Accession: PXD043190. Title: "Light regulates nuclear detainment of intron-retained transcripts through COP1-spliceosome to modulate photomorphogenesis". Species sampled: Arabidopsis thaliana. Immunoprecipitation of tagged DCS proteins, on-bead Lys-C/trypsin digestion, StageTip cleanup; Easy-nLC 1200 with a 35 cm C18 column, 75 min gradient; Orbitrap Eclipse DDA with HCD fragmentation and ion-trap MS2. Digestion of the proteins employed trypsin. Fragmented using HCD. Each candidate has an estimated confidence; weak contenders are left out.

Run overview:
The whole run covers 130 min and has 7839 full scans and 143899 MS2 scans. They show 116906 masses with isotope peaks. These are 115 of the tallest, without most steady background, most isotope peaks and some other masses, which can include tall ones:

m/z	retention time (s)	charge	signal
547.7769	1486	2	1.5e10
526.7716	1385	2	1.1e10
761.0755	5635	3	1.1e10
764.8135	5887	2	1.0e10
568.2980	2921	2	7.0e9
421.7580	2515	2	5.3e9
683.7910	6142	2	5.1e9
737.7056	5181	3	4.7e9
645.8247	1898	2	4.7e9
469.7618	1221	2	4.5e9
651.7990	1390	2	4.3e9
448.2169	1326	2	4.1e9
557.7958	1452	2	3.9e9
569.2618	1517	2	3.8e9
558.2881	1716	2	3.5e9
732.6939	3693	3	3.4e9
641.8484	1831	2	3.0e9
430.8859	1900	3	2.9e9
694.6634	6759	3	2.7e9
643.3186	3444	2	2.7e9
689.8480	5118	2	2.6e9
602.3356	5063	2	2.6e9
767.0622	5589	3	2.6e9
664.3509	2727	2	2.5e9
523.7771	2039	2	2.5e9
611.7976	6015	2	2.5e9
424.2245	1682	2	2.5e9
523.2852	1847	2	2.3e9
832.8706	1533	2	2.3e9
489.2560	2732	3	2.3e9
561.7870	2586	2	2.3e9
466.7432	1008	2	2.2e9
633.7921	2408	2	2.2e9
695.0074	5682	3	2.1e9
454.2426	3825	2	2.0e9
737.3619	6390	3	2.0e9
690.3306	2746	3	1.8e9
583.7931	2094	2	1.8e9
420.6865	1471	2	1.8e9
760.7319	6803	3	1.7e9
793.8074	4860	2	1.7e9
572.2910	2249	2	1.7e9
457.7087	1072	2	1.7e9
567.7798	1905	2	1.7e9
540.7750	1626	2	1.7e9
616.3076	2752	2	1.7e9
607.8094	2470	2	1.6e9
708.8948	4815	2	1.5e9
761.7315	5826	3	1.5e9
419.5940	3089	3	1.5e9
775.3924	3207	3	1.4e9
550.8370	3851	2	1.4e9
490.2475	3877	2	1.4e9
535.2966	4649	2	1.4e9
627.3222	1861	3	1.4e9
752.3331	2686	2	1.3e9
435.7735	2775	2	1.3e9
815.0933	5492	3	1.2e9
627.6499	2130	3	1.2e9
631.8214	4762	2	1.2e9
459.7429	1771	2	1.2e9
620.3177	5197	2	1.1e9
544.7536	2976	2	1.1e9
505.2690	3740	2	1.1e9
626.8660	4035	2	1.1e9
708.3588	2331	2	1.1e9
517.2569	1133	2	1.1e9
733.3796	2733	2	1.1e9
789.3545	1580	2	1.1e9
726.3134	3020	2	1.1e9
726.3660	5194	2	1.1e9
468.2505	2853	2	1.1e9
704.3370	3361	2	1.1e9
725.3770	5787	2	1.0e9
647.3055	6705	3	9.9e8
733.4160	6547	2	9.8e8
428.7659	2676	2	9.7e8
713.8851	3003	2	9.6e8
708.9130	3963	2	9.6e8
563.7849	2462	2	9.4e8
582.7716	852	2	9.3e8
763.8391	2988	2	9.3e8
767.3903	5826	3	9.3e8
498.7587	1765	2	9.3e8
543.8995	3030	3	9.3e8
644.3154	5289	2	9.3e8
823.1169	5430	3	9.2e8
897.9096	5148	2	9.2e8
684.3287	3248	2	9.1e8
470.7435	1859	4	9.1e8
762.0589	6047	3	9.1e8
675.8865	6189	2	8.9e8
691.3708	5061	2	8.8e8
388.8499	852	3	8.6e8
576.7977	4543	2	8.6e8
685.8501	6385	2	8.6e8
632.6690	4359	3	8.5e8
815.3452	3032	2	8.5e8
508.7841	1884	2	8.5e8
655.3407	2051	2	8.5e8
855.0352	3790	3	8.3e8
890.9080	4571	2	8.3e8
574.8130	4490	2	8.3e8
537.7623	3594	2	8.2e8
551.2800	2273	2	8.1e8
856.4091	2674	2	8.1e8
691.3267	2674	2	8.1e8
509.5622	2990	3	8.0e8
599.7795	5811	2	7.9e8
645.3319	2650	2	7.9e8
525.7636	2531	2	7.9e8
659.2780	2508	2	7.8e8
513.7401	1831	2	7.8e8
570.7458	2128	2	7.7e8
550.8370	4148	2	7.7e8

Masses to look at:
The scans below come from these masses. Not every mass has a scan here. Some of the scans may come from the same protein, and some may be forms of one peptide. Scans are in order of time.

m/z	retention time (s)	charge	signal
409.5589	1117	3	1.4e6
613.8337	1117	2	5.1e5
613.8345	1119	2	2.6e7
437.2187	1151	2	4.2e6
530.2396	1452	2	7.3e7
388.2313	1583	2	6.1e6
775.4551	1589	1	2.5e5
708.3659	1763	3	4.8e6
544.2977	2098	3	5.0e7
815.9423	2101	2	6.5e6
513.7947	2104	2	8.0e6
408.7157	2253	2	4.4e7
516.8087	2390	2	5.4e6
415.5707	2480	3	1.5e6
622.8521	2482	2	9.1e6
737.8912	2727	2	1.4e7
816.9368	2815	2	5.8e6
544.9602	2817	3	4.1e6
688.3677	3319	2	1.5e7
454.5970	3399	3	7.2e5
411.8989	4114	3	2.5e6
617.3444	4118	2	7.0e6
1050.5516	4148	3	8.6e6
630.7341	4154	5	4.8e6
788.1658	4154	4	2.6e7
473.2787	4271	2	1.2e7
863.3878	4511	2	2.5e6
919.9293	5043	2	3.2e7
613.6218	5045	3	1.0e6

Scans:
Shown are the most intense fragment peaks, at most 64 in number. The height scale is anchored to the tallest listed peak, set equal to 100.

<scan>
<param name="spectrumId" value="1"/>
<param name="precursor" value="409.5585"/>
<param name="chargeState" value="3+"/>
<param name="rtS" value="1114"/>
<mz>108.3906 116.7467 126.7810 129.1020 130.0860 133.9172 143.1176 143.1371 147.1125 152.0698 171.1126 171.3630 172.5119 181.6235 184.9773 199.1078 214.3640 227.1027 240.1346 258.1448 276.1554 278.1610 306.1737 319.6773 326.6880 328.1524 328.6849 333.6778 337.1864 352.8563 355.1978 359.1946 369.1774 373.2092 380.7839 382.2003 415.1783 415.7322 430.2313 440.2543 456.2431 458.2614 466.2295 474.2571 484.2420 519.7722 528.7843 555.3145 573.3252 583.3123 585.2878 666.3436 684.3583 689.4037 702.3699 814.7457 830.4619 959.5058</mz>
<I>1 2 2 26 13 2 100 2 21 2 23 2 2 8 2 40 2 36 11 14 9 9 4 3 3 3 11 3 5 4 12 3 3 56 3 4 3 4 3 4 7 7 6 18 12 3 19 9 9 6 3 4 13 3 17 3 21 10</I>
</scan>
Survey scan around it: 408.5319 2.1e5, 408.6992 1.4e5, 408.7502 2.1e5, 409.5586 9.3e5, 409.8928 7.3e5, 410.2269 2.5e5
Possible identities: {"AVPEKEVTPEK": 0.99}
From: Patellin-1 (PATL1, Q56WK6)
Interpreted peaks: 143.1176 [a2], 373.2092 [y3], 199.1078 [internal TP], 227.1027 [internal PE], 129.1020 [y1-H2O], 171.1126 [b2], 147.1125 [y1], 830.4619 [y7], 528.7843 [y9++], 474.2571 [y4], 702.3699 [y6], 258.1448 [y2-H2O], 130.0860 [y1-NH3], 684.3583 [y6-H2O], 484.2420 [internal PEKE], 355.1978 [y3-H2O], 959.5058 [y8], 555.3145 [y5-H2O], 573.3252 [y5], 278.1610 [y5-H2O++], 276.1554 [y2], 458.2614 [internal KEVT], 456.2431 [y4-H2O], 583.3123 [internal PEKEV], 352.8563 [y9+++], 415.7322 [y7++], 519.7722 [y9-H2O++], 328.1524 [internal TPE]

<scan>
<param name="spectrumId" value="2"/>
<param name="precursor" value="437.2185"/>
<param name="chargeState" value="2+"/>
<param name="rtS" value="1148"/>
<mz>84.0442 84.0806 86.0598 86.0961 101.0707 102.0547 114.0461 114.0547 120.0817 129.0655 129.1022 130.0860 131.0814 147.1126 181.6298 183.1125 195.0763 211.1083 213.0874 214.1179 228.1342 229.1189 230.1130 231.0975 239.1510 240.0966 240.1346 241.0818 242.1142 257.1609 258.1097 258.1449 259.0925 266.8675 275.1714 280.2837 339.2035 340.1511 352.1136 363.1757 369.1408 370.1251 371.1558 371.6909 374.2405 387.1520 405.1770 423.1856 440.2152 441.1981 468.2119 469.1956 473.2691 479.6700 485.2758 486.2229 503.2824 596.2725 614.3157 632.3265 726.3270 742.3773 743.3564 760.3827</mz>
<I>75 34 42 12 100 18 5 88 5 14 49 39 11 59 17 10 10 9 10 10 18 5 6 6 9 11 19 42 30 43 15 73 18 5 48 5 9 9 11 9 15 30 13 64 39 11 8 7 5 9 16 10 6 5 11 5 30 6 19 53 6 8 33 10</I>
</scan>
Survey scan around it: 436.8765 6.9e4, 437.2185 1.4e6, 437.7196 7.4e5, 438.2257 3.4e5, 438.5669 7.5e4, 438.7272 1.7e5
Possible identities: {"[+42.0106]-AQEEVQK": 0.99}
From: Patellin-1 (PATL1, Q56WK6)
Interpreted peaks: 101.0707 [imm. Q], 114.0547 [b1], 84.0442 [imm. E-H2O], 258.1449 [y2-NH3], 371.6909 [y6-H2O++], 147.1126 [y1], 632.3265 [y5], 129.1022 [y1-H2O], 275.1714 [y2], 257.1609 [y2-H2O], 241.0818 [internal EE-H2O], 86.0598 [a1], 374.2405 [y3], 130.0860 [y1-NH3], 84.0806 [imm. K-NH3], 743.3564 [y6-NH3], 503.2824 [y4], 242.1142 [b2], 614.3157 [y5-H2O], 228.1342 [internal VQ], 259.0925 [internal EE], 102.0547 [imm. E], 258.1097 [internal QE], 369.1408 [internal QEE-H2O], 371.1558 [b3], 240.0966 [internal QE-H2O], 387.1520 [internal QEE], 485.2758 [y4-H2O], 214.1179 [a2], 760.3827 [y6], 211.1083 [internal EV-H2O], 742.3773 [y6-H2O], 230.1130 [internal QE-CO], 231.0975 [internal EE-CO], 486.2229 [internal QEEV], 229.1189 [internal EV]

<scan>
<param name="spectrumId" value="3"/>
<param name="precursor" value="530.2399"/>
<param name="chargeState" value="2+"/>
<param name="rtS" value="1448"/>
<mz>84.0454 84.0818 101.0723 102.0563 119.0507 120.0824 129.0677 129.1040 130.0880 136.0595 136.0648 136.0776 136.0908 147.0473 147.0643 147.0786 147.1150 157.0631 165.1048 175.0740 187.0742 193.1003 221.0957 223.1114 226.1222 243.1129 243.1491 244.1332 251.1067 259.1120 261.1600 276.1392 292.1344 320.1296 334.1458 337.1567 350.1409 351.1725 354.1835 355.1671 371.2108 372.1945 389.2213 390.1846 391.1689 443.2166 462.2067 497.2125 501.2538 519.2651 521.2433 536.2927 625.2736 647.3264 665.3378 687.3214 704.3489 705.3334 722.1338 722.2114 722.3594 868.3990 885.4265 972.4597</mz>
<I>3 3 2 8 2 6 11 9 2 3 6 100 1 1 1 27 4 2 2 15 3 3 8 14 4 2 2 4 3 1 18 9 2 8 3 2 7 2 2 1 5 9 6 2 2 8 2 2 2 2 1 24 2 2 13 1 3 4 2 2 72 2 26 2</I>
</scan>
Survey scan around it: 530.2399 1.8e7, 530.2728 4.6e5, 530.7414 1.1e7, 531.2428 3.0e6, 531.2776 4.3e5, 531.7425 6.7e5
Possible identities: {"SSYGEFQNK": 0.99}
From: Patellin-1 (PATL1, Q56WK6) (or a close relative)
Interpreted peaks: 136.0776 [imm. Y], 722.3594 [y6], 147.0786 [a2], 885.4265 [y7], 536.2927 [y4], 261.1600 [y2], 175.0740 [b2], 223.1114 [internal SY-CO], 665.3378 [y5], 276.1392 [internal FQ], 372.1945 [y3-NH3], 129.1040 [y1-H2O], 102.0563 [imm. E], 320.1296 [b3-H2O], 221.0957 [internal YG], 443.2166 [y7++], 350.1409 [internal YGE], 389.2213 [y3], 120.0824 [imm. F], 371.2108 [y3-H2O], 705.3334 [y6-NH3], 147.1150 [y1], 244.1332 [y2-NH3], 84.0454 [imm. E-H2O], 334.1458 [internal GEF], 187.0742 [internal GE], 704.3489 [y6-H2O], 84.0818 [imm. K-NH3], 251.1067 [internal SY], 193.1003 [internal YG-CO], 972.4597 [y8], 868.3990 [y7-NH3], 647.3264 [y5-H2O], 157.0631 [b2-H2O], 497.2125 [internal YGEF], 462.2067 [internal GEFQ], 519.2651 [y4-NH3], 101.0723 [imm. Q], 130.0880 [y1-NH3], 390.1846 [internal FQN], 243.1129 [internal QN], 243.1491 [y2-H2O], 521.2433 [prec-H2O++]

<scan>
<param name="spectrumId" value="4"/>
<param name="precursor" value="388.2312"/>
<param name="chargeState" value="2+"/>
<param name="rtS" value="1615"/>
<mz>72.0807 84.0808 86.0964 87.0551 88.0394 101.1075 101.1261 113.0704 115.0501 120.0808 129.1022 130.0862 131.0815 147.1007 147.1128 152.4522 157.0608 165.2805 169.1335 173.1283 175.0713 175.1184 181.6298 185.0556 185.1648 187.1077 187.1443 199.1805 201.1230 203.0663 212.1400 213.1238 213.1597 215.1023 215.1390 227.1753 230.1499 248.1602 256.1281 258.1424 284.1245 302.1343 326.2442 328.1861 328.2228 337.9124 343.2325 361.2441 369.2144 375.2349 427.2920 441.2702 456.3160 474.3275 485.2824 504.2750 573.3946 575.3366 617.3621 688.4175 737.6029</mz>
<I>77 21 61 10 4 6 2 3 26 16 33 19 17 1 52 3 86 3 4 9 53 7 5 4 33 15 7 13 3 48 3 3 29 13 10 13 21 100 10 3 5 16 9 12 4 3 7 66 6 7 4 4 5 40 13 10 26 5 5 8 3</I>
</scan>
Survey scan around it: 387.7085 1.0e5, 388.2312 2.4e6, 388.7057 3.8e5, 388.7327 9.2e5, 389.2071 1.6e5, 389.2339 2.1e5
Possible identities: {"SDVILTK": 0.99}
From: Patellin-1 (PATL1, Q56WK6)
Interpreted peaks: 248.1602 [y2], 72.0807 [imm. V], 361.2441 [y3], 86.0964 [imm. L/I], 175.0713 [a2], 147.1128 [y1], 203.0663 [b2], 474.3275 [y4], 185.1648 [internal VI-CO], 129.1022 [y1-H2O], 213.1597 [internal VI], 573.3946 [y5], 84.0808 [imm. K-NH3], 230.1499 [y2-H2O], 130.0862 [y1-NH3], 302.1343 [b3], 187.1077 [internal DV-CO], 199.1805 [internal IL-CO], 215.1023 [internal DV], 227.1753 [internal IL], 328.1861 [internal DVI], 215.1390 [internal LT], 326.2442 [internal VIL], 688.4175 [y6], 187.1443 [internal LT-CO], 343.2325 [y3-H2O], 101.1075 [imm. K], 456.3160 [y4-H2O], 284.1245 [b3-H2O], 328.2228 [internal ILT], 88.0394 [imm. D], 441.2702 [internal DVIL], 427.2920 [internal VILT], 185.0556 [b2-H2O]

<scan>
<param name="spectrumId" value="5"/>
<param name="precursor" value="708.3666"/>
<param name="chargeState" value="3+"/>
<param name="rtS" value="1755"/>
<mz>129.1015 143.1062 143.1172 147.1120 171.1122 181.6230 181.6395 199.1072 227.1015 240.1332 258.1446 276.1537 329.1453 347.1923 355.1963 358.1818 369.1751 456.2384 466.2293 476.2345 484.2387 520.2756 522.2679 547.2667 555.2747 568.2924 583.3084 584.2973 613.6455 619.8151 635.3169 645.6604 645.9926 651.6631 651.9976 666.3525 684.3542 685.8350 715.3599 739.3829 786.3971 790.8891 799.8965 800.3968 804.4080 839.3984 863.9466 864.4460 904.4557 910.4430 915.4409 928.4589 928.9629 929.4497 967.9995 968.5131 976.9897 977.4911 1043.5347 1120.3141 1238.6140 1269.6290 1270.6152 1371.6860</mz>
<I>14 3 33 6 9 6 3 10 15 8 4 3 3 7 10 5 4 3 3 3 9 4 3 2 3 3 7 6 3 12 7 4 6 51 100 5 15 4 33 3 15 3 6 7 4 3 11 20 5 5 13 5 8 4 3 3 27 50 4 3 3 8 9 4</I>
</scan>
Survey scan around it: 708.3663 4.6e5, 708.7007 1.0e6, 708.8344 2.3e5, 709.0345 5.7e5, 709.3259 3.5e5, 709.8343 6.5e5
Compared with scan 1, this peptide measures about 896.42 Da heavier. The peaks in common include scan 1's b2, y1 and y2. Shifted by that mass, divided by the ion's charge: that scan's y3 to 1269.6290 (y12 here), y7++ to 863.9466 (y16++ here), y9++ to 976.9897 (y18++ here), y9+++ to 651.6631 (y18+++ here).
Possible identities: {"AVPEKEVTPEKEAPAAEAEK": 0.99}
From: Patellin-1 (PATL1, Q56WK6)
Interpreted peaks: 651.9976 [y18+++ 13C], 651.6631 [y18+++], 977.4911 [y18++ 13C], 143.1172 [a2], 715.3599 [y7], 976.9897 [y18++], 864.4460 [y16++ 13C], 684.3542 [internal PEKEVT], 786.3971 [y8], 129.1015 [y1-H2O], 915.4409 [y9], 863.9466 [y16++], 355.1963 [internal PEK], 171.1122 [b2], 484.2387 [internal PEKE], 1269.6290 [y12], 240.1332 [internal APA], 928.9629 [y17++ 13C], 583.3084 [internal PEKEV], 635.3169 [y12++], 800.3968 [y15++ 13C], 347.1923 [y3], 147.1120 [y1], 799.8965 [y15++], 928.4589 [y17++], 358.1818 [y7++], 258.1446 [y2-H2O], 369.1751 [internal EAPA], 1043.5347 [y10], 685.8350 [y13++], 555.2747 [internal PEKEA], 790.8891 [y15-H2O++], 522.2679 [y10++], 276.1537 [y2], 476.2345 [y4], 547.2667 [y5]

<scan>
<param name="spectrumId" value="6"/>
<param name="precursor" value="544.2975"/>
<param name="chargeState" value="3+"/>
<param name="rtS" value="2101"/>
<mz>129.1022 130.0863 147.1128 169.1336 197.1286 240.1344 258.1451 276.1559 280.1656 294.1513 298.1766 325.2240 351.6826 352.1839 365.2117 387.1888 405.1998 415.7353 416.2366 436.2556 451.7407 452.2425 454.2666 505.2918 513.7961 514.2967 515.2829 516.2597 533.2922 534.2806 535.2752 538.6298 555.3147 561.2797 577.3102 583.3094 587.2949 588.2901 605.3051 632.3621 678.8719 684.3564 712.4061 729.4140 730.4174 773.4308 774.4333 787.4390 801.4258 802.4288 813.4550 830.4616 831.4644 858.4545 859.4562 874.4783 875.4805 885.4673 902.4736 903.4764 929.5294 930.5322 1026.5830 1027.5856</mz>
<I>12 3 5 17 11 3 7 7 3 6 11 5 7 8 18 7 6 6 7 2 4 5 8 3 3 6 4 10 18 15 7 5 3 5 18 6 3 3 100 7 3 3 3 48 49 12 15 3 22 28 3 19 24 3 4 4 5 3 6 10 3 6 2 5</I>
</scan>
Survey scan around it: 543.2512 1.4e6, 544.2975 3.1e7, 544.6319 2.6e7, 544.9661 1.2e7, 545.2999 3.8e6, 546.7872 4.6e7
Possible identities: {"REFTAPVTPVKEEK": 0.99}
From: Patellin-1 (PATL1, Q56WK6)
Interpreted peaks: 605.3051 [b5], 729.4140 [y6], 801.4258 [b7], 830.4616 [y7], 533.2922 [y4], 365.2117 [y6++], 577.3102 [a5], 169.1336 [internal PV-CO], 129.1022 [y1-H2O], 773.4308 [a7], 298.1766 [internal PVT], 197.1286 [internal PV], 516.2597 [b4-H2O], 454.2666 [internal PVKE], 276.1559 [y2], 351.6826 [b6++], 387.1888 [y3-H2O], 258.1451 [y2-H2O], 632.3621 [y5], 902.4736 [b8], 405.1998 [y3], 415.7353 [y7++], 583.3094 [internal PVKEE], 294.1513 [b5-H2O++], 325.2240 [internal PVK], 147.1128 [y1], 451.7407 [b8++], 874.4783 [a8], 515.2829 [y4-H2O], 929.5294 [y8], 130.0863 [y1-NH3], 513.7961 [y9++], 280.1656 [internal PVT-H2O], 587.2949 [b5-H2O], 1026.5830 [y9]

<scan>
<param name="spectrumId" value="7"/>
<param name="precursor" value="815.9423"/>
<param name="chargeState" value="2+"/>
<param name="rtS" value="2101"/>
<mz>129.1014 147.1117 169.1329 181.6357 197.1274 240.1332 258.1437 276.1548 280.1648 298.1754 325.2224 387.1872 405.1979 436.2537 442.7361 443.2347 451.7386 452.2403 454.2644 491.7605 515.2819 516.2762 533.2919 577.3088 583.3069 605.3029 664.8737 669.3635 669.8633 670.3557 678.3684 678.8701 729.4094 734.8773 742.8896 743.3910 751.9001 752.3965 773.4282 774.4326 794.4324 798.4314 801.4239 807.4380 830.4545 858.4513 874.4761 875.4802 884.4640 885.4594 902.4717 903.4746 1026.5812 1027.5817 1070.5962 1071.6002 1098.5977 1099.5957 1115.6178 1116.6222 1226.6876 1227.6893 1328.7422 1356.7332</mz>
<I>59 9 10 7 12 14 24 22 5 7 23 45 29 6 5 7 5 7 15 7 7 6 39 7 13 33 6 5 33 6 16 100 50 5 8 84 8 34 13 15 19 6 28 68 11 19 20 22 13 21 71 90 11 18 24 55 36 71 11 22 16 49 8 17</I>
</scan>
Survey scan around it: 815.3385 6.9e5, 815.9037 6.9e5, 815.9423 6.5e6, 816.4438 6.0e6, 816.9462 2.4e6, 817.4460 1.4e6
The same neutral mass as scan 6, in a different charge state and at about the same time. The peaks in common include scan 6's b8++, y1, y2, y3, y4, y6, y7 and y9.
Possible identities: {"REFTAPVTPVKEEK": 0.99}
From: Patellin-1 (PATL1, Q56WK6)
Interpreted peaks: 902.4717 [b8], 129.1014 [y1-H2O], 729.4094 [y6], 387.1872 [y3-H2O], 533.2919 [y4], 1098.5977 [b10], 605.3029 [b5], 405.1979 [y3], 801.4239 [b7], 1070.5962 [a10], 258.1437 [y2-H2O], 325.2224 [internal PVK], 276.1548 [y2], 874.4761 [a8], 678.3684 [b12++], 1226.6876 [b11], 454.2644 [internal PVKE], 884.4640 [b8-H2O], 583.3069 [internal PVKEE], 773.4282 [a7], 197.1274 [internal PV], 1026.5812 [y9], 830.4545 [y7], 169.1329 [internal PV-CO], 147.1117 [y1], 742.8896 [b13++], 577.3088 [a5], 515.2819 [y4-H2O], 298.1754 [internal PVT], 451.7386 [b8++], 280.1648 [internal PVT-H2O], 669.3635 [b12-H2O++], 442.7361 [b8-H2O++]

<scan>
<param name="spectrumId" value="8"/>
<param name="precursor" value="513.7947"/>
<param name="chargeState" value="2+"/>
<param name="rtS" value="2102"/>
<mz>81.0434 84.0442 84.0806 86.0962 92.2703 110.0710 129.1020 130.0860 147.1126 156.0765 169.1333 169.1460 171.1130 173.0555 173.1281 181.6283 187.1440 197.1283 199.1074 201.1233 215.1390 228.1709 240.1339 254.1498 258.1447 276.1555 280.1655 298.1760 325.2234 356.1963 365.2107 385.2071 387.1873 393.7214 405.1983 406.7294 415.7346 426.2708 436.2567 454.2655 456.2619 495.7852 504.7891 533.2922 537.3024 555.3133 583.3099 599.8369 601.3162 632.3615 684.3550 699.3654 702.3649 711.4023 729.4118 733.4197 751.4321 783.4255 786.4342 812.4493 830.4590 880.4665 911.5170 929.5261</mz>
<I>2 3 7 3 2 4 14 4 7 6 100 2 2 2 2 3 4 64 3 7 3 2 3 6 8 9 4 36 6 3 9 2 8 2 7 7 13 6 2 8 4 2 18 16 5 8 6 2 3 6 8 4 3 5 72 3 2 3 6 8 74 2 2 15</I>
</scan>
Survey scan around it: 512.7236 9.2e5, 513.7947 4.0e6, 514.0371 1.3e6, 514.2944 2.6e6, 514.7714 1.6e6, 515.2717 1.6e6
Compared with scan 7, this peptide measures about 604.30 Da lighter. Shared peaks include scan 7's y1, y2, y3, y4, y6 and y7. Moved by the same mass: that scan's b7 to 197.1283 (b2 here), b8 to 298.1760 (b3 here).
Possible identities: {"PVTPVKEEK": 0.99}
From: Patellin-1 (PATL1, Q56WK6)
Interpreted peaks: 169.1333 [a2], 830.4590 [y7], 729.4118 [y6], 197.1283 [b2], 298.1760 [b3], 504.7891 [prec-H2O++], 533.2922 [y4], 929.5261 [y8], 129.1020 [y1-H2O], 415.7346 [y7++], 365.2107 [y6++], 276.1555 [y2], 812.4493 [y7-H2O], 258.1447 [y2-H2O], 387.1873 [y3-H2O], 454.2655 [internal PVKE], 201.1233 [internal VT], 147.1126 [y1], 406.7294 [y7-H2O++], 405.1983 [y3], 84.0806 [imm. K-NH3], 583.3099 [internal PVKEE], 325.2234 [internal PVK], 426.2708 [internal TPVK], 632.3615 [y5], 711.4023 [y6-H2O], 456.2619 [y8-H2O++], 130.0860 [y1-NH3], 280.1655 [b3-H2O], 733.4197 [b7-H2O], 84.0442 [imm. E-H2O], 199.1074 [internal TP], 751.4321 [b7], 911.5170 [y8-H2O], 228.1709 [internal VK], 173.1281 [internal VT-CO], 171.1130 [internal TP-CO]

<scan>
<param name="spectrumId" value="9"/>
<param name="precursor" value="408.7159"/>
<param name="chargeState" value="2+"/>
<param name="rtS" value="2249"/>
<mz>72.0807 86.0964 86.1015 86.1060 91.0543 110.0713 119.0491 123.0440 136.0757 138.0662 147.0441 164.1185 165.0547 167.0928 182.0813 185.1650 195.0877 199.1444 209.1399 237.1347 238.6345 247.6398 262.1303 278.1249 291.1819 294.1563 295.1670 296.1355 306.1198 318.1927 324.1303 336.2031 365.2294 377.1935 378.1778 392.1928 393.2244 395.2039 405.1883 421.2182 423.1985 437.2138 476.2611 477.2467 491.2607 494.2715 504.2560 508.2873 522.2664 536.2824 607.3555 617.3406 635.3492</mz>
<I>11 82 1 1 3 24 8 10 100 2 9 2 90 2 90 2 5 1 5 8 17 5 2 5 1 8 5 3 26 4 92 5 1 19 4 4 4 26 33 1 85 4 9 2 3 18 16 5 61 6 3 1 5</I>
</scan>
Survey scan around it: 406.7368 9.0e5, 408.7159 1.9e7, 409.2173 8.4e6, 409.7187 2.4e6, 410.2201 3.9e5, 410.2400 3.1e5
Possible identities: {"EGHVVIY": 0.95}
From: Patellin-1 (PATL1, Q56WK6)
Interpreted peaks: 136.0757 [imm. Y], 324.1303 [b3], 182.0813 [y1], 423.1985 [b4], 86.0964 [imm. L/I], 522.2664 [b5], 405.1883 [b4-H2O], 395.2039 [a4], 306.1198 [b3-H2O], 110.0713 [imm. H], 494.2715 [a5], 504.2560 [b5-H2O], 72.0807 [imm. V], 237.1347 [internal HV], 294.1563 [internal GHV], 295.1670 [y2], 195.0877 [internal GH], 635.3492 [b6], 209.1399 [internal HV-CO], 336.2031 [internal HVV], 393.2244 [internal GHVV], 296.1355 [a3], 607.3555 [a6], 167.0928 [internal GH-CO], 617.3406 [b6-H2O], 199.1444 [internal VV]

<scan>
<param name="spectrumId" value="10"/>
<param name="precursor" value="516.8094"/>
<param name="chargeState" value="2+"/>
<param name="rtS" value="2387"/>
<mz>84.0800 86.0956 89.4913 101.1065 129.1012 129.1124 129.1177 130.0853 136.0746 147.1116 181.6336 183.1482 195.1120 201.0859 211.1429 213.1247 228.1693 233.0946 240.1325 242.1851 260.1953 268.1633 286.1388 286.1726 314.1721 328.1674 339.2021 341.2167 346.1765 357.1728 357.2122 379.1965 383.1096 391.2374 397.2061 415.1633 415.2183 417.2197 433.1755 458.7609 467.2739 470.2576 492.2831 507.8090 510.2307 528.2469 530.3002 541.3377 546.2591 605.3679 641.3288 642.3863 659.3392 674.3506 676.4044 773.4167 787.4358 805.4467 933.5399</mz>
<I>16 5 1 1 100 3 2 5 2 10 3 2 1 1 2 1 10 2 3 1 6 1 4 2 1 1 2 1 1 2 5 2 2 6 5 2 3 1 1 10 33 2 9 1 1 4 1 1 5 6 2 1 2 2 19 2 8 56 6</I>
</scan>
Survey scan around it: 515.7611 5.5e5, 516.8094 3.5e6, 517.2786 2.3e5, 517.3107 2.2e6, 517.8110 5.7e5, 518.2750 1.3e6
Possible identities: {"VKEALTMLK": 0.99}
From: Patellin-1 (PATL1, Q56WK6)
Interpreted peaks: 129.1012 [y1-H2O], 805.4467 [y7], 467.2739 [y8++], 676.4044 [y6], 84.0800 [imm. K-NH3], 147.1116 [y1], 458.7609 [y8-NH3++], 228.1693 [b2], 492.2831 [y4], 787.4358 [y7-H2O], 391.2374 [y3], 260.1953 [y2], 933.5399 [y8], 605.3679 [y5], 86.0956 [imm. L/I], 130.0853 [y1-NH3], 357.2122 [b3], 415.2183 [internal EALT], 211.1429 [b2-NH3], 773.4167 [b7], 286.1726 [internal ALT], 233.0946 [internal TM], 339.2021 [b3-H2O], 101.1065 [imm. K], 268.1633 [internal ALT-H2O], 642.3863 [b6], 242.1851 [y2-H2O], 328.1674 [internal LTM-H2O], 541.3377 [b5], 314.1721 [internal EAL], 201.0859 [internal EA], 507.8090 [prec-H2O++], 346.1765 [internal LTM]

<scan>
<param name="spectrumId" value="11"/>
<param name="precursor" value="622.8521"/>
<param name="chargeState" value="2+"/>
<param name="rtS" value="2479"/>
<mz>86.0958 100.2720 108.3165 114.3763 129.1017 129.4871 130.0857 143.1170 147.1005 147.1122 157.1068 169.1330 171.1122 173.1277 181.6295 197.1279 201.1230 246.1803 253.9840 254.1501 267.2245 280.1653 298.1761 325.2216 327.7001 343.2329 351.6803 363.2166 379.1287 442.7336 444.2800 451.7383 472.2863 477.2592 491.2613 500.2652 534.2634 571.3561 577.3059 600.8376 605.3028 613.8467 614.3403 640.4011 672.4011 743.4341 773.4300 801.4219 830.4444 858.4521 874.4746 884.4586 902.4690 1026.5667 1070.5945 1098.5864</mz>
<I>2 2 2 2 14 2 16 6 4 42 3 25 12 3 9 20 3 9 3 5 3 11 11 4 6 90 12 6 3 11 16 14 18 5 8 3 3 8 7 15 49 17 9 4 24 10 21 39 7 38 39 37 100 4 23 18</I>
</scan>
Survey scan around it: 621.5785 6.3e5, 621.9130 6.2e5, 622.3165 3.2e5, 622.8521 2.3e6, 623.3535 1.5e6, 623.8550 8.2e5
Compared with scan 7, this peptide measures about 386.18 Da lighter. Recurring here: that scan's b5, b7, b8, b8++, b10 and y1. Moved by the same mass: scan 7's y6 to 343.2329 (y3 here), y7 to 444.2800 (y4 here), y9 to 640.4011 (y6 here).
Possible identities: {"REFTAPVTPVK": 0.99}
From: Patellin-1 (PATL1, Q56WK6)
Interpreted peaks: 902.4690 [b8], 343.2329 [y3], 605.3028 [b5], 147.1122 [y1], 874.4746 [a8], 801.4219 [b7], 884.4586 [b8-H2O], 169.1330 [internal PV-CO], 1070.5945 [a10], 773.4300 [a7], 197.1279 [internal PV], 1098.5864 [b10], 613.8467 [prec-H2O++], 444.2800 [y4], 130.0857 [y1-NH3], 129.1017 [y1-H2O], 451.7383 [b8++], 351.6803 [b6++], 442.7336 [b8-H2O++], 298.1761 [internal PVT], 280.1653 [internal PVT-H2O], 246.1803 [y2], 614.3403 [prec-NH3++], 491.2613 [b9-H2O++], 577.3059 [a5], 325.2216 [y3-H2O], 640.4011 [y6], 534.2634 [b4], 500.2652 [b9++], 173.1277 [internal VT-CO], 201.1230 [internal VT]

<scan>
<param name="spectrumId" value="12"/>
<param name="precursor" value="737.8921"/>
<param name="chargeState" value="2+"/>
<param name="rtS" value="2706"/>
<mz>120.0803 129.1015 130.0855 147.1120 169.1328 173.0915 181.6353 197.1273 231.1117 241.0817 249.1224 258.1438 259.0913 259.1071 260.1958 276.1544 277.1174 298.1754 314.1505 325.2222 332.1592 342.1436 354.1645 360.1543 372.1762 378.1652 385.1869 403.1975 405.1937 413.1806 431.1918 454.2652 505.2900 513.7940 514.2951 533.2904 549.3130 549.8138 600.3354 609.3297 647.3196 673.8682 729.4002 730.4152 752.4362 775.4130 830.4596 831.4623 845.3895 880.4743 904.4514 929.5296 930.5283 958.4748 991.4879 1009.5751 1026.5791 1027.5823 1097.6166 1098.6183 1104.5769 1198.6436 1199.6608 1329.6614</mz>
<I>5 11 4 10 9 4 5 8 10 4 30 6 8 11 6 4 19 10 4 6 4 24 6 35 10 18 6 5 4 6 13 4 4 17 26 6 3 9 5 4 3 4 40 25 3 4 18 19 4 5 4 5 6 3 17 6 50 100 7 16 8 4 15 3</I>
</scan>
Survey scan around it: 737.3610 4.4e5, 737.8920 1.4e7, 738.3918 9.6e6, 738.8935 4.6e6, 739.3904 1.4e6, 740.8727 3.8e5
Compared with scan 7, the neutral mass is about 156.10 Da lighter. Recurring here: scan 7's y1, y2, y3, y4, y7 and y9.
Possible identities: {"EFTAPVTPVKEEK": 0.99}
From: Patellin-1 (PATL1, Q56WK6)
Interpreted peaks: 1026.5791 [y9], 360.1543 [b3-H2O], 249.1224 [a2], 277.1174 [b2], 378.1652 [b3], 830.4596 [y7], 513.7940 [y9++], 431.1918 [b4-H2O], 259.1071 [b2-H2O], 129.1015 [y1-H2O], 298.1754 [internal PVT], 147.1120 [y1], 169.1328 [internal PV-CO], 197.1273 [internal PV], 1097.6166 [y10], 533.2904 [y4], 258.1438 [y2-H2O], 325.2222 [internal PVK], 120.0803 [imm. F], 929.5296 [y8], 405.1937 [y3], 454.2652 [internal PVKE], 276.1544 [y2], 173.0915 [internal TA], 130.0855 [y1-NH3], 549.3130 [y10++]
Probably mixed in: EELLSEKEEEIK, 2+, precursor 738.38. Ions: 259.0913 [b2], 260.1958 [y2], 372.1762 [b3], 647.3196 [y5], 775.4130 [y6], 958.4748 [b8], 991.4879 [y8], 1104.5769 [y9]

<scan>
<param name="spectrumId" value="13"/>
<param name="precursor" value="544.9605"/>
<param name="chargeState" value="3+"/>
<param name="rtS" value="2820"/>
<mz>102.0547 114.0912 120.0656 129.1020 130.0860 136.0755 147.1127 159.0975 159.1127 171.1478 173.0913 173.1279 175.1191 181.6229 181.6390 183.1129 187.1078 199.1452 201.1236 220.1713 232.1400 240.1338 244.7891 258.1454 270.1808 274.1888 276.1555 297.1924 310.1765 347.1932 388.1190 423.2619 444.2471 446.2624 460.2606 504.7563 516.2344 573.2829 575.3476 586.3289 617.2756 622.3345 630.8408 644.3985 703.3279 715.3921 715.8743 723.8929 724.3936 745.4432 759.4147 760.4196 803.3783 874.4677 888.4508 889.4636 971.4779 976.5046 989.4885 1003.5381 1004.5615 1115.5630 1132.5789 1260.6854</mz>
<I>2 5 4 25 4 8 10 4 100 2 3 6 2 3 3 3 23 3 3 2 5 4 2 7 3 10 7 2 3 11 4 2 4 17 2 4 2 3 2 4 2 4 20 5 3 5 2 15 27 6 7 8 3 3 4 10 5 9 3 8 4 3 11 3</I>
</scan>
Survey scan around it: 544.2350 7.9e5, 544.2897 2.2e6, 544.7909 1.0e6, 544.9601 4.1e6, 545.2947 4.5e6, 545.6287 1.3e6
Possible identities: {"SVSVKEEETVVVAEK": 0.99}
From: Patellin-1 (PATL1, Q56WK6)
Interpreted peaks: 159.1127 [a2], 129.1020 [y1-H2O], 187.1078 [b2], 630.8408 [y11++], 446.2624 [y4], 723.8929 [y13++], 347.1932 [y3], 1132.5789 [y10], 147.1127 [y1], 1003.5381 [y9], 258.1454 [y2-H2O], 276.1555 [y2], 173.1279 [internal TV-CO], 745.4432 [y7], 971.4779 [b9-H2O], 644.3985 [y6], 444.2471 [internal SVKE], 130.0860 [y1-NH3], 622.3345 [y11-NH3++], 201.1236 [internal TV], 1260.6854 [y11], 199.1452 [internal VV], 1115.5630 [y10-NH3], 989.4885 [b9], 183.1129 [internal TV-H2O], 270.1808 [internal VVA], 516.2344 [internal KEEE], 171.1478 [internal VV-CO], 102.0547 [imm. E]

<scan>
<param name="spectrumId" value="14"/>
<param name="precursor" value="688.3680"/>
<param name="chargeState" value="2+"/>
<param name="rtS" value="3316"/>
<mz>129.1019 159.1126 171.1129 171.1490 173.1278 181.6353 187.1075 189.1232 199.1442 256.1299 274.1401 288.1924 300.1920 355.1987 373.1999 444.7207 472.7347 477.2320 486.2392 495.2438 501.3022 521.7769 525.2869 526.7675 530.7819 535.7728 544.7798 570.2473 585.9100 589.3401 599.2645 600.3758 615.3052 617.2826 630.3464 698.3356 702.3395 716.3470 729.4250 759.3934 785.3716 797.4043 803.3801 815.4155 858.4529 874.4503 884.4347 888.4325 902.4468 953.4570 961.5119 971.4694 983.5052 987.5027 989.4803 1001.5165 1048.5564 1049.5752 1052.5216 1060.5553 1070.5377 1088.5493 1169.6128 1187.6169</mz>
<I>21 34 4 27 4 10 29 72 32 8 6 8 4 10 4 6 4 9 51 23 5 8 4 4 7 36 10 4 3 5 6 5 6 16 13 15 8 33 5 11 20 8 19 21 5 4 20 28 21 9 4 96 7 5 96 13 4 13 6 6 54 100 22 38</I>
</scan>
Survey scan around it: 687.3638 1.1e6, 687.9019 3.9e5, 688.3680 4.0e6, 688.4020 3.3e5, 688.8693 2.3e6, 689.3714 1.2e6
Relative to scan 13, the neutral mass is about 257.14 Da lighter. Shared peaks include scan 13's b2 and b9. Moved by the same mass: scan 13's y4 to 189.1232 (y2 here).
Possible identities: {"SVSVKEEETVVVA": 0.99}
From: Patellin-1 (PATL1, Q56WK6)
Interpreted peaks: 1088.5493 [b10], 989.4803 [b9], 971.4694 [b9-H2O], 189.1232 [y2], 1070.5377 [b10-H2O], 486.2392 [b9-H2O++], 1187.6169 [b11], 535.7728 [b10-H2O++], 159.1126 [a2], 199.1442 [internal VV], 187.1075 [b2], 888.4325 [b8], 171.1490 [internal VV-CO], 495.2438 [b9++], 1169.6128 [b11-H2O], 630.3464 [b6], 759.3934 [b7], 355.1987 [b4-H2O], 544.7798 [b10++], 256.1299 [b3-H2O], 288.1924 [y3], 1060.5553 [a10], 274.1401 [b3], 444.7207 [b8++], 501.3022 [b5], 300.1920 [internal TVV], 171.1129 [y2-H2O]

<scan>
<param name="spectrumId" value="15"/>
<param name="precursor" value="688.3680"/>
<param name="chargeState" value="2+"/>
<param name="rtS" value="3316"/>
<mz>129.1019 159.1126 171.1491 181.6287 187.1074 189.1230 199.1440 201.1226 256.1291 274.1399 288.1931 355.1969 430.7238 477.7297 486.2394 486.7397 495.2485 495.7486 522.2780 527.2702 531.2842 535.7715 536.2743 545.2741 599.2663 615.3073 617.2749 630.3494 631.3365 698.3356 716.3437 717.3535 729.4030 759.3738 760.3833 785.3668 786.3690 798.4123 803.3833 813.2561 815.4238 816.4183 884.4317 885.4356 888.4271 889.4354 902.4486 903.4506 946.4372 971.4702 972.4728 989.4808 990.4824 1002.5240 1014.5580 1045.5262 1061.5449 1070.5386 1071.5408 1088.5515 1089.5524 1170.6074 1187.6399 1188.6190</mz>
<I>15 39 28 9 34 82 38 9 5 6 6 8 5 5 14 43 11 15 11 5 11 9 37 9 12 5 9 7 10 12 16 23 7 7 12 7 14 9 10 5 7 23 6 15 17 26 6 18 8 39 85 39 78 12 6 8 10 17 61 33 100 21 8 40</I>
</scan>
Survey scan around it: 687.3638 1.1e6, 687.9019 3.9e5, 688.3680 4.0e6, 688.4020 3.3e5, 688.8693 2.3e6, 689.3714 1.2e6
Same precursor as scan 14 and at about the same time. Recurring here: that scan's b3, b6, b8, b9, b9++, b10, y2 and y3.
Possible identities: {"SVSVKEEETVVVA": 0.99}
From: Patellin-1 (PATL1, Q56WK6)
Interpreted peaks: 189.1230 [y2], 1071.5408 [b10-NH3], 989.4808 [b9], 159.1126 [a2], 971.4702 [b9-H2O], 536.2743 [b10-NH3++], 187.1074 [b2], 1088.5515 [b10], 1170.6074 [b11-NH3], 1070.5386 [b10-H2O], 888.4271 [b8], 486.2394 [b9-H2O++], 495.2485 [b9++], 535.7715 [b10-H2O++], 355.1969 [b4-H2O], 759.3738 [b7], 630.3494 [b6], 274.1399 [b3], 288.1931 [y3], 256.1291 [b3-H2O]

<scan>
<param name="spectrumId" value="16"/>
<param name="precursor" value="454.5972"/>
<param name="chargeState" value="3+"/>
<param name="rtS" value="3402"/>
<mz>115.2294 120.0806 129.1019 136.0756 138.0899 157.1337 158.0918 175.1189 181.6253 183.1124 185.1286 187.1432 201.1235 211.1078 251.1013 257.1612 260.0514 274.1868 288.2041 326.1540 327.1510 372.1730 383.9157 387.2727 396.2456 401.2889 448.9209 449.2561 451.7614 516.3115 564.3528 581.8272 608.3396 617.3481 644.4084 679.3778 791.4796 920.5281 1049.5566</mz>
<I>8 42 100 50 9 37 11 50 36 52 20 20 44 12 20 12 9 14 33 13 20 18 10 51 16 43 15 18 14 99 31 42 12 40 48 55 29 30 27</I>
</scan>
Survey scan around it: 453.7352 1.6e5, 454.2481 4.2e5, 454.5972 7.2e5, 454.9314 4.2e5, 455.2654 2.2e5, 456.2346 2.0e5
Possible identities: {"KALEEFKELVR": 0.99}
From: Patellin-1 (PATL1, Q56WK6)
Interpreted peaks: 516.3115 [y4], 183.1124 [b2-NH3], 387.2727 [y3], 175.1189 [y1], 644.4084 [y5], 581.8272 [y9++], 120.0806 [imm. F], 617.3481 [y10++], 157.1337 [internal AL-CO], 920.5281 [y7], 791.4796 [y6], 1049.5566 [y8], 185.1286 [internal AL], 449.2561 [prec-NH3+++ 13C], 396.2456 [y6++], 448.9209 [prec-NH3+++], 451.7614 [y7-H2O++], 274.1868 [y2], 608.3396 [y10-H2O++], 257.1612 [y2-NH3], 158.0918 [y1-NH3]

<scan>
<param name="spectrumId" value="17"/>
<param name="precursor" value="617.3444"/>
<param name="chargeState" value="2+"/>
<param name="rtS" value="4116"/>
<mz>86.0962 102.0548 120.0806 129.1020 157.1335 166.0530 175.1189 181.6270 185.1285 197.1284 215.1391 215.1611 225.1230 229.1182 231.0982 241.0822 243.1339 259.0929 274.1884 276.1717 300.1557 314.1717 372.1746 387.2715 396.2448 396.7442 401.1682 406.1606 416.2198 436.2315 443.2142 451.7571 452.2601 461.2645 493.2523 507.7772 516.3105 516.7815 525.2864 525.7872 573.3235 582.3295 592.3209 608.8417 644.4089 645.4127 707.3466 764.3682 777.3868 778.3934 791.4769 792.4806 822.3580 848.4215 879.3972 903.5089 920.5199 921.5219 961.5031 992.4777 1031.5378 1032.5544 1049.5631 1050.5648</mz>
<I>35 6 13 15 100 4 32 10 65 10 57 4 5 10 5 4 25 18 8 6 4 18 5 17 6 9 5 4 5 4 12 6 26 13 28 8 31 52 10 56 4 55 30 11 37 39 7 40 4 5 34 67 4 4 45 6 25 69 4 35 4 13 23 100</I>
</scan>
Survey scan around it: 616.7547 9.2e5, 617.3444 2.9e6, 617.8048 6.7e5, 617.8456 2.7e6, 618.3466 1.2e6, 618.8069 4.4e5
Compared with scan 16, this peptide measures about 128.10 Da lighter. Recurring here: scan 16's y2, y3, y4, y5, y6, y6++, y7 and y8.
Possible identities: {"ALEEFKELVR": 0.99}
From: Patellin-1 (PATL1, Q56WK6)
Interpreted peaks: 157.1335 [a2], 185.1285 [b2], 644.4089 [y5], 86.0962 [imm. L/I], 791.4769 [y6], 175.1189 [y1], 516.3105 [y4], 920.5199 [y7], 1049.5631 [y8], 314.1717 [b3], 387.2715 [y3], 120.0806 [imm. F], 443.2142 [b4], 525.2864 [y8++], 274.1884 [y2], 102.0548 [imm. E], 451.7571 [y7-H2O++], 396.2448 [y6++], 372.1746 [internal LEE], 406.1606 [internal EEF]

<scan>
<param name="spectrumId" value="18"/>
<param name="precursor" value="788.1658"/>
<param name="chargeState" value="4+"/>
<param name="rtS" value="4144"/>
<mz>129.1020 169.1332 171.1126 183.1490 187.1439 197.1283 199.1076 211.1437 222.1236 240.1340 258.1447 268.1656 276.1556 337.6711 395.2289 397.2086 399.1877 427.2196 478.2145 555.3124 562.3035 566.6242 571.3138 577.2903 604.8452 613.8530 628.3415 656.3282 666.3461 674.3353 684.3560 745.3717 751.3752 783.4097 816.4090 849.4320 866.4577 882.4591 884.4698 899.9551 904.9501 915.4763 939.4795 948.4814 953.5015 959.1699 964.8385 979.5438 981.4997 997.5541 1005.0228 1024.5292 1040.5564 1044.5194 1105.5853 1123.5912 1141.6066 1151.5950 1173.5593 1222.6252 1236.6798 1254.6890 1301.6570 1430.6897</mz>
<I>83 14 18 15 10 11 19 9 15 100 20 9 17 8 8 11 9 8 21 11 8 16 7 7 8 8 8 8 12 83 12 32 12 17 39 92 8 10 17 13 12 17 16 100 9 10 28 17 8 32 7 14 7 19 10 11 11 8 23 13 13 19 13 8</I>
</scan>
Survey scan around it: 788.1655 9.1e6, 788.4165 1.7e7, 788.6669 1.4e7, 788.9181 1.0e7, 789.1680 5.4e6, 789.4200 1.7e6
Possible identities: {"EKPITDKEVTIPTPVAEKEEVAAPVSDEK": 0.99}
From: Patellin-1 (PATL1, Q56WK6)
Interpreted peaks: 240.1340 [b2-H2O], 948.4814 [y18++], 849.4320 [y16++], 129.1020 [y1-H2O], 674.3353 [y6], 816.4090 [y8], 745.3717 [y7], 964.8385 [y27+++], 1173.5593 [y11], 478.2145 [y4], 258.1447 [b2], 1254.6890 [b11], 199.1076 [internal PT], 1044.5194 [y10], 171.1126 [internal VA], 915.4763 [y9], 276.1556 [y2], 566.6242 [y16+++], 939.4795 [y18-H2O++], 183.1490 [internal PI-CO], 169.1332 [internal PV-CO], 1236.6798 [b11-H2O], 899.9551 [y17++], 1301.6570 [y12], 684.3560 [b6], 751.3752 [y14++], 666.3461 [b6-H2O], 197.1283 [internal PV], 1123.5912 [b10-H2O], 397.2086 [internal PVAE], 1141.6066 [b10], 555.3124 [internal PITDK], 399.1877 [internal PVSD], 268.1656 [internal PVA], 211.1437 [internal PI], 562.3035 [b10-H2O++], 1430.6897 [y13], 427.2196 [internal PITD], 656.3282 [y6-H2O], 337.6711 [y6++], 395.2289 [internal PTPV], 1005.0228 [y19++], 1040.5564 [b9], 571.3138 [b10++]

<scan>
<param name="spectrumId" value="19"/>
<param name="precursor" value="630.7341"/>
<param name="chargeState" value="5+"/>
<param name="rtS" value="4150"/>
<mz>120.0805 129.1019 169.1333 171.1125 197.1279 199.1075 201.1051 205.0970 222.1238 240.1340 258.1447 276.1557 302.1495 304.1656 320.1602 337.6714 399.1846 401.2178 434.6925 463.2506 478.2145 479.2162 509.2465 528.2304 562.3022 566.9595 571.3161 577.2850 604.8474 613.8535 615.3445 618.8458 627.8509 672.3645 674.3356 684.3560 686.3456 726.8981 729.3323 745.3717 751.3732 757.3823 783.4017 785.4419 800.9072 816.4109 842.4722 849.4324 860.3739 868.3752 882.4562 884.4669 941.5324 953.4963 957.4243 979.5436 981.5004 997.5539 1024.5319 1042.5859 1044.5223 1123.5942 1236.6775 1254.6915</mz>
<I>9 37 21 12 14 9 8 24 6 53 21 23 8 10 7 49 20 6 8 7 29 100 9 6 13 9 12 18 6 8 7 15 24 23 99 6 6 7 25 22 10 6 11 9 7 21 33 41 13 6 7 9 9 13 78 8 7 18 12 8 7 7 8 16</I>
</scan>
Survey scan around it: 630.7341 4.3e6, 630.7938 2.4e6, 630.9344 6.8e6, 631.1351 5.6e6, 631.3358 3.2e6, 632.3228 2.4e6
Same neutral mass as scan 18, in a different charge state and at about the same time. Recurring here: scan 18's y4, y6, y6++, y7, y8, y10, y14++ and y16++.
Possible identities: {"EKPITDKEVTIPTPVAEKEEVAAPVSDEK": 0.98}
From: Patellin-1 (PATL1, Q56WK6)
Interpreted peaks: 674.3356 [y6], 240.1340 [b2-H2O], 337.6714 [y6++], 849.4324 [y16++], 129.1019 [y1-H2O], 478.2145 [y4], 627.8509 [b11++], 276.1557 [y2], 745.3717 [y7], 169.1333 [internal PV-CO], 258.1447 [b2], 816.4109 [y8], 399.1846 [internal PVSD], 577.2850 [y5], 1254.6915 [b11], 618.8458 [b11-H2O++], 197.1279 [internal PV], 562.3022 [b10-H2O++], 171.1125 [internal VA], 751.3732 [y14++], 199.1075 [internal PT], 1236.6775 [b11-H2O], 1123.5942 [b10-H2O], 800.9072 [y15++], 726.8981 [b13++], 1044.5223 [y10], 528.2304 [internal PVSDE], 684.3560 [b6]
Probably mixed in: AFTVGIGGPVGTGK, 2+, precursor 630.85. Ions: 320.1602 [b3], 615.3445 [y7], 672.3645 [y8], 842.4722 [y10], 1042.5859 [y12]

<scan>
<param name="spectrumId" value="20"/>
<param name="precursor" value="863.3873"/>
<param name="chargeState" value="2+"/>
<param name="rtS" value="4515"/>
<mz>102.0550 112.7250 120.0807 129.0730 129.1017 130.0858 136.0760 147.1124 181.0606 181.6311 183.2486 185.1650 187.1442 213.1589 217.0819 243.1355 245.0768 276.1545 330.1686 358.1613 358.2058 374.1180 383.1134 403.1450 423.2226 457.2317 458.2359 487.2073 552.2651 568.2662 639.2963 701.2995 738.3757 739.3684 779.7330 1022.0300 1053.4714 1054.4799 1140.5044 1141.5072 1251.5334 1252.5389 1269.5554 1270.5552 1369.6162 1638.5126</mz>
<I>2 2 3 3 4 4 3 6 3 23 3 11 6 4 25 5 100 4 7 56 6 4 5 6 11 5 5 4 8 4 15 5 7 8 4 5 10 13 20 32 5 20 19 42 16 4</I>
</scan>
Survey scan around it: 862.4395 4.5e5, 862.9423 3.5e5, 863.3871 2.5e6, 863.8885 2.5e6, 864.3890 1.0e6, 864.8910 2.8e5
Possible identities: {"DELVESGEEVSEFEK": 0.99}
From: Patellin-1 (PATL1, Q56WK6)
Interpreted peaks: 245.0768 [b2], 358.1613 [b3], 217.0819 [a2], 1140.5044 [y10], 1269.5554 [y11], 639.2963 [y5], 1054.4799 [y9 13C], 185.1650 [internal LV-CO], 423.2226 [y3], 1053.4714 [y9], 552.2651 [y4], 330.1686 [a3], 147.1124 [y1], 403.1450 [internal ESGE], 1251.5334 [y11-H2O], 243.1355 [internal EL], 457.2317 [b4], 129.1017 [y1-H2O], 568.2662 [b5-H2O], 213.1589 [internal LV], 276.1545 [y2], 130.0858 [y1-NH3], 120.0807 [imm. F], 102.0550 [imm. E]

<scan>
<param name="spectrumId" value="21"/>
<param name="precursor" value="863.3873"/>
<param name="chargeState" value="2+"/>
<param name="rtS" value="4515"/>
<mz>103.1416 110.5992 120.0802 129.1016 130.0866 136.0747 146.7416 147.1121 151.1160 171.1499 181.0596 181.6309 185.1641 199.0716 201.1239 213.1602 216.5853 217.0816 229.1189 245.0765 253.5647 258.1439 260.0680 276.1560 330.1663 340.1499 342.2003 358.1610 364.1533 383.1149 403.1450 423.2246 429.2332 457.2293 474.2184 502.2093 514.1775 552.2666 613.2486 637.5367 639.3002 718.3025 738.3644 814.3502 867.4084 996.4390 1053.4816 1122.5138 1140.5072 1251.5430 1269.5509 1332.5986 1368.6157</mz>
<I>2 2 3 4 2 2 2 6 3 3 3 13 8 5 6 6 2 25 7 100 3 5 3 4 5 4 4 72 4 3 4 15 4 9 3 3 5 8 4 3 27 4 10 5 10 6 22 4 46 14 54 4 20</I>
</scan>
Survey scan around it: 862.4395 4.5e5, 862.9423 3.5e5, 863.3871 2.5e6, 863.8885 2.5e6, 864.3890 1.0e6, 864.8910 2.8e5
Same precursor as scan 20 and at about the same time. Shared peaks include that scan's y1, y2, y3, y4, y5, y9, y10 and y11.
Possible identities: {"DELVESGEEVSEFEK": 0.99}
From: Patellin-1 (PATL1, Q56WK6)
Interpreted peaks: 245.0765 [b2], 358.1610 [b3], 1269.5509 [y11], 1140.5072 [y10], 639.3002 [y5], 217.0816 [a2], 1053.4816 [y9], 1368.6157 [y12], 423.2246 [y3], 1251.5430 [y11-H2O], 738.3644 [y6], 867.4084 [y7], 457.2293 [b4], 552.2666 [y4], 185.1641 [internal LV-CO], 229.1189 [internal VE], 147.1121 [y1], 213.1602 [internal LV], 201.1239 [internal VE-CO], 330.1663 [a3], 258.1439 [y2-H2O], 429.2332 [a4], 276.1560 [y2], 403.1450 [internal ESGE], 129.1016 [y1-H2O], 364.1533 [internal SEF], 340.1499 [b3-H2O], 342.2003 [internal ELV], 120.0802 [imm. F], 130.0866 [y1-NH3]

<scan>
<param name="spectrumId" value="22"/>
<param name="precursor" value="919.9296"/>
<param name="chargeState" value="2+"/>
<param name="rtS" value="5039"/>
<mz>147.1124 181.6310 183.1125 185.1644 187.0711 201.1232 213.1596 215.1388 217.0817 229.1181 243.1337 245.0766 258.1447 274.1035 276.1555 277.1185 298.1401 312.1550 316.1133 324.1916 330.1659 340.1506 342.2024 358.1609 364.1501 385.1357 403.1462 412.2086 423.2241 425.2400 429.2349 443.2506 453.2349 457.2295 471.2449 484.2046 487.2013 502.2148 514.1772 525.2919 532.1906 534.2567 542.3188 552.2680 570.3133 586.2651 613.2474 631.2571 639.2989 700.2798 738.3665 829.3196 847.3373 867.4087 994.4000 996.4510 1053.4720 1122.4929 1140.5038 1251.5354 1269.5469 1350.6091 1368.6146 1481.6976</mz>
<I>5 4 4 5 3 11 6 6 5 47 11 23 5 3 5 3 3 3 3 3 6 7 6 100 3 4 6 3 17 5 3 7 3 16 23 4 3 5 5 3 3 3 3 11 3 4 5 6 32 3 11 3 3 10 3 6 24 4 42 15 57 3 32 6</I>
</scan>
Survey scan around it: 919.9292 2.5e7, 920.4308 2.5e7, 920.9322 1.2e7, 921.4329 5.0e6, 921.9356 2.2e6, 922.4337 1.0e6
Against scan 20, the neutral mass is about 113.08 Da heavier. Recurring here: that scan's y1, y2, y3, y4, y5, y9, y10 and y11. Moved by the same mass: scan 20's b2 to 358.1609 (b3 here), b3 to 471.2449 (b4 here), b4 to 570.3133 (b5 here).
Possible identities: {"IDELVESGEEVSEFEK": 0.99}
From: Patellin-1 (PATL1, Q56WK6)
Interpreted peaks: 358.1609 [b3], 1269.5469 [y11], 229.1181 [b2], 1140.5038 [y10], 1368.6146 [y12], 639.2989 [y5], 1053.4720 [y9], 245.0766 [internal DE], 471.2449 [b4], 423.2241 [y3], 457.2295 [internal DELV], 1251.5354 [y11-H2O], 738.3665 [y6], 201.1232 [a2], 243.1337 [internal EL], 552.2680 [y4], 867.4087 [y7], 340.1506 [b3-H2O], 443.2506 [a4], 330.1659 [a3], 403.1462 [internal ESGE], 342.2024 [internal ELV], 213.1596 [internal LV], 1481.6976 [y13], 996.4510 [y8], 215.1388 [internal EL-CO], 276.1555 [y2], 185.1644 [internal LV-CO], 258.1447 [y2-H2O], 147.1124 [y1], 217.0817 [internal ES], 1122.4929 [y10-H2O], 364.1501 [internal SEF], 534.2567 [y4-H2O], 187.0711 [internal GE], 324.1916 [internal ELV-H2O], 429.2349 [internal LVES], 1350.6091 [y12-H2O], 274.1035 [internal ESG], 316.1133 [internal GEE], 542.3188 [a5], 570.3133 [b5], 453.2349 [b4-H2O], 277.1185 [internal EF]

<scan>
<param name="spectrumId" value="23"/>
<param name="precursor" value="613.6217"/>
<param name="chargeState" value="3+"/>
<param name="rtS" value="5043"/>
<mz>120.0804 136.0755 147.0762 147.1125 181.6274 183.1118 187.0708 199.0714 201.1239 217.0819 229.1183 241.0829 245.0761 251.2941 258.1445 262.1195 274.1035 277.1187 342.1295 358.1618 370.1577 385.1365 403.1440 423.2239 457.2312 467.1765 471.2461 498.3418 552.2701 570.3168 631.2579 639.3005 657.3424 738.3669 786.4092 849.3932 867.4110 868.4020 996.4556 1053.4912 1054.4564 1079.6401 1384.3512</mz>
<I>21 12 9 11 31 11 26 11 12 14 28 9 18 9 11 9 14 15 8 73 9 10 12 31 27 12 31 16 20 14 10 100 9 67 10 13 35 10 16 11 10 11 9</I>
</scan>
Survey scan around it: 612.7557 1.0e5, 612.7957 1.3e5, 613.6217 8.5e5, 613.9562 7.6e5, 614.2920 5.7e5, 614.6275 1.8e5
The same neutral mass as scan 22, at another charge and at about the same time. Recurring here: that scan's y1, y3, y4, y5, y6, y7, y8 and y9.
Possible identities: {"IDELVESGEEVSEFEK": 0.99}
From: Patellin-1 (PATL1, Q56WK6)
Interpreted peaks: 639.3005 [y5], 358.1618 [b3], 738.3669 [y6], 867.4110 [y7], 423.2239 [y3], 471.2461 [b4], 229.1183 [b2], 457.2312 [internal DELV], 187.0708 [internal GE], 120.0804 [imm. F], 552.2701 [y4], 245.0761 [internal DE], 996.4556 [y8], 277.1187 [internal EF], 570.3168 [b5], 274.1035 [internal ESG], 217.0819 [internal ES], 849.3932 [y7-H2O], 201.1239 [a2], 403.1440 [internal ESGE], 258.1445 [y2-H2O], 199.0714 [internal ES-H2O], 1053.4912 [y9], 147.1125 [y1]

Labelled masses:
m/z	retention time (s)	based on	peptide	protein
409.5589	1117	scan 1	AVPEKEVTPEK	PATL1
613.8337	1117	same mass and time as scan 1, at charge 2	AVPEKEVTPEK	PATL1
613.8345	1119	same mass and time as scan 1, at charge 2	AVPEKEVTPEK	PATL1
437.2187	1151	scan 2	[+42.0106]-AQEEVQK	PATL1
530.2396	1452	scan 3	SSYGEFQNK	PATL1 (or a close relative)
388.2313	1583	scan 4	SDVILTK	PATL1
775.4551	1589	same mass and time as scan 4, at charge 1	SDVILTK	PATL1
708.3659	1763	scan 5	AVPEKEVTPEKEAPAAEAEK	PATL1
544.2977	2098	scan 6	REFTAPVTPVKEEK	PATL1
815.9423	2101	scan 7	REFTAPVTPVKEEK	PATL1
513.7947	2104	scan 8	PVTPVKEEK	PATL1
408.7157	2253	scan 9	EGHVVIY	PATL1
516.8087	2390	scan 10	VKEALTMLK	PATL1
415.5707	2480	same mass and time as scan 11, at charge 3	REFTAPVTPVK	PATL1
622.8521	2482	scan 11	REFTAPVTPVK	PATL1
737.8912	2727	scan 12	EFTAPVTPVKEEK	PATL1
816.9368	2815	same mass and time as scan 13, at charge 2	SVSVKEEETVVVAEK	PATL1
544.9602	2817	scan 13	SVSVKEEETVVVAEK	PATL1
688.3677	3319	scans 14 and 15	SVSVKEEETVVVA	PATL1
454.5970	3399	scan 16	KALEEFKELVR	PATL1
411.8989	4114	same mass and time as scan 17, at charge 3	ALEEFKELVR	PATL1
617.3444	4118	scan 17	ALEEFKELVR	PATL1
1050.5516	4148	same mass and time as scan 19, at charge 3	EKPITDKEVTIPTPVAEKEEVAAPVSDEK	PATL1
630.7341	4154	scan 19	EKPITDKEVTIPTPVAEKEEVAAPVSDEK	PATL1
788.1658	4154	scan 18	EKPITDKEVTIPTPVAEKEEVAAPVSDEK	PATL1
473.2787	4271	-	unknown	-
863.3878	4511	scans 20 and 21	DELVESGEEVSEFEK	PATL1
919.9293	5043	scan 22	IDELVESGEEVSEFEK	PATL1
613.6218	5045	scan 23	IDELVESGEEVSEFEK	PATL1

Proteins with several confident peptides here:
- Scans 1, 2, 3, 4, 5, 6, 7, 8, 9, 10, 11, 12, 13, 14, 15, 16, 17, 18, 19, 20, 21, 22 and 23: 18 peptides of Patellin-1 (PATL1, Q56WK6). These scans cover residues 2-8, 20-83, 95-105, 111-124, 255-261, 270-278, 289-304 and 314-329 of its 573 residues. 1 of the peptides could also come from a close relative.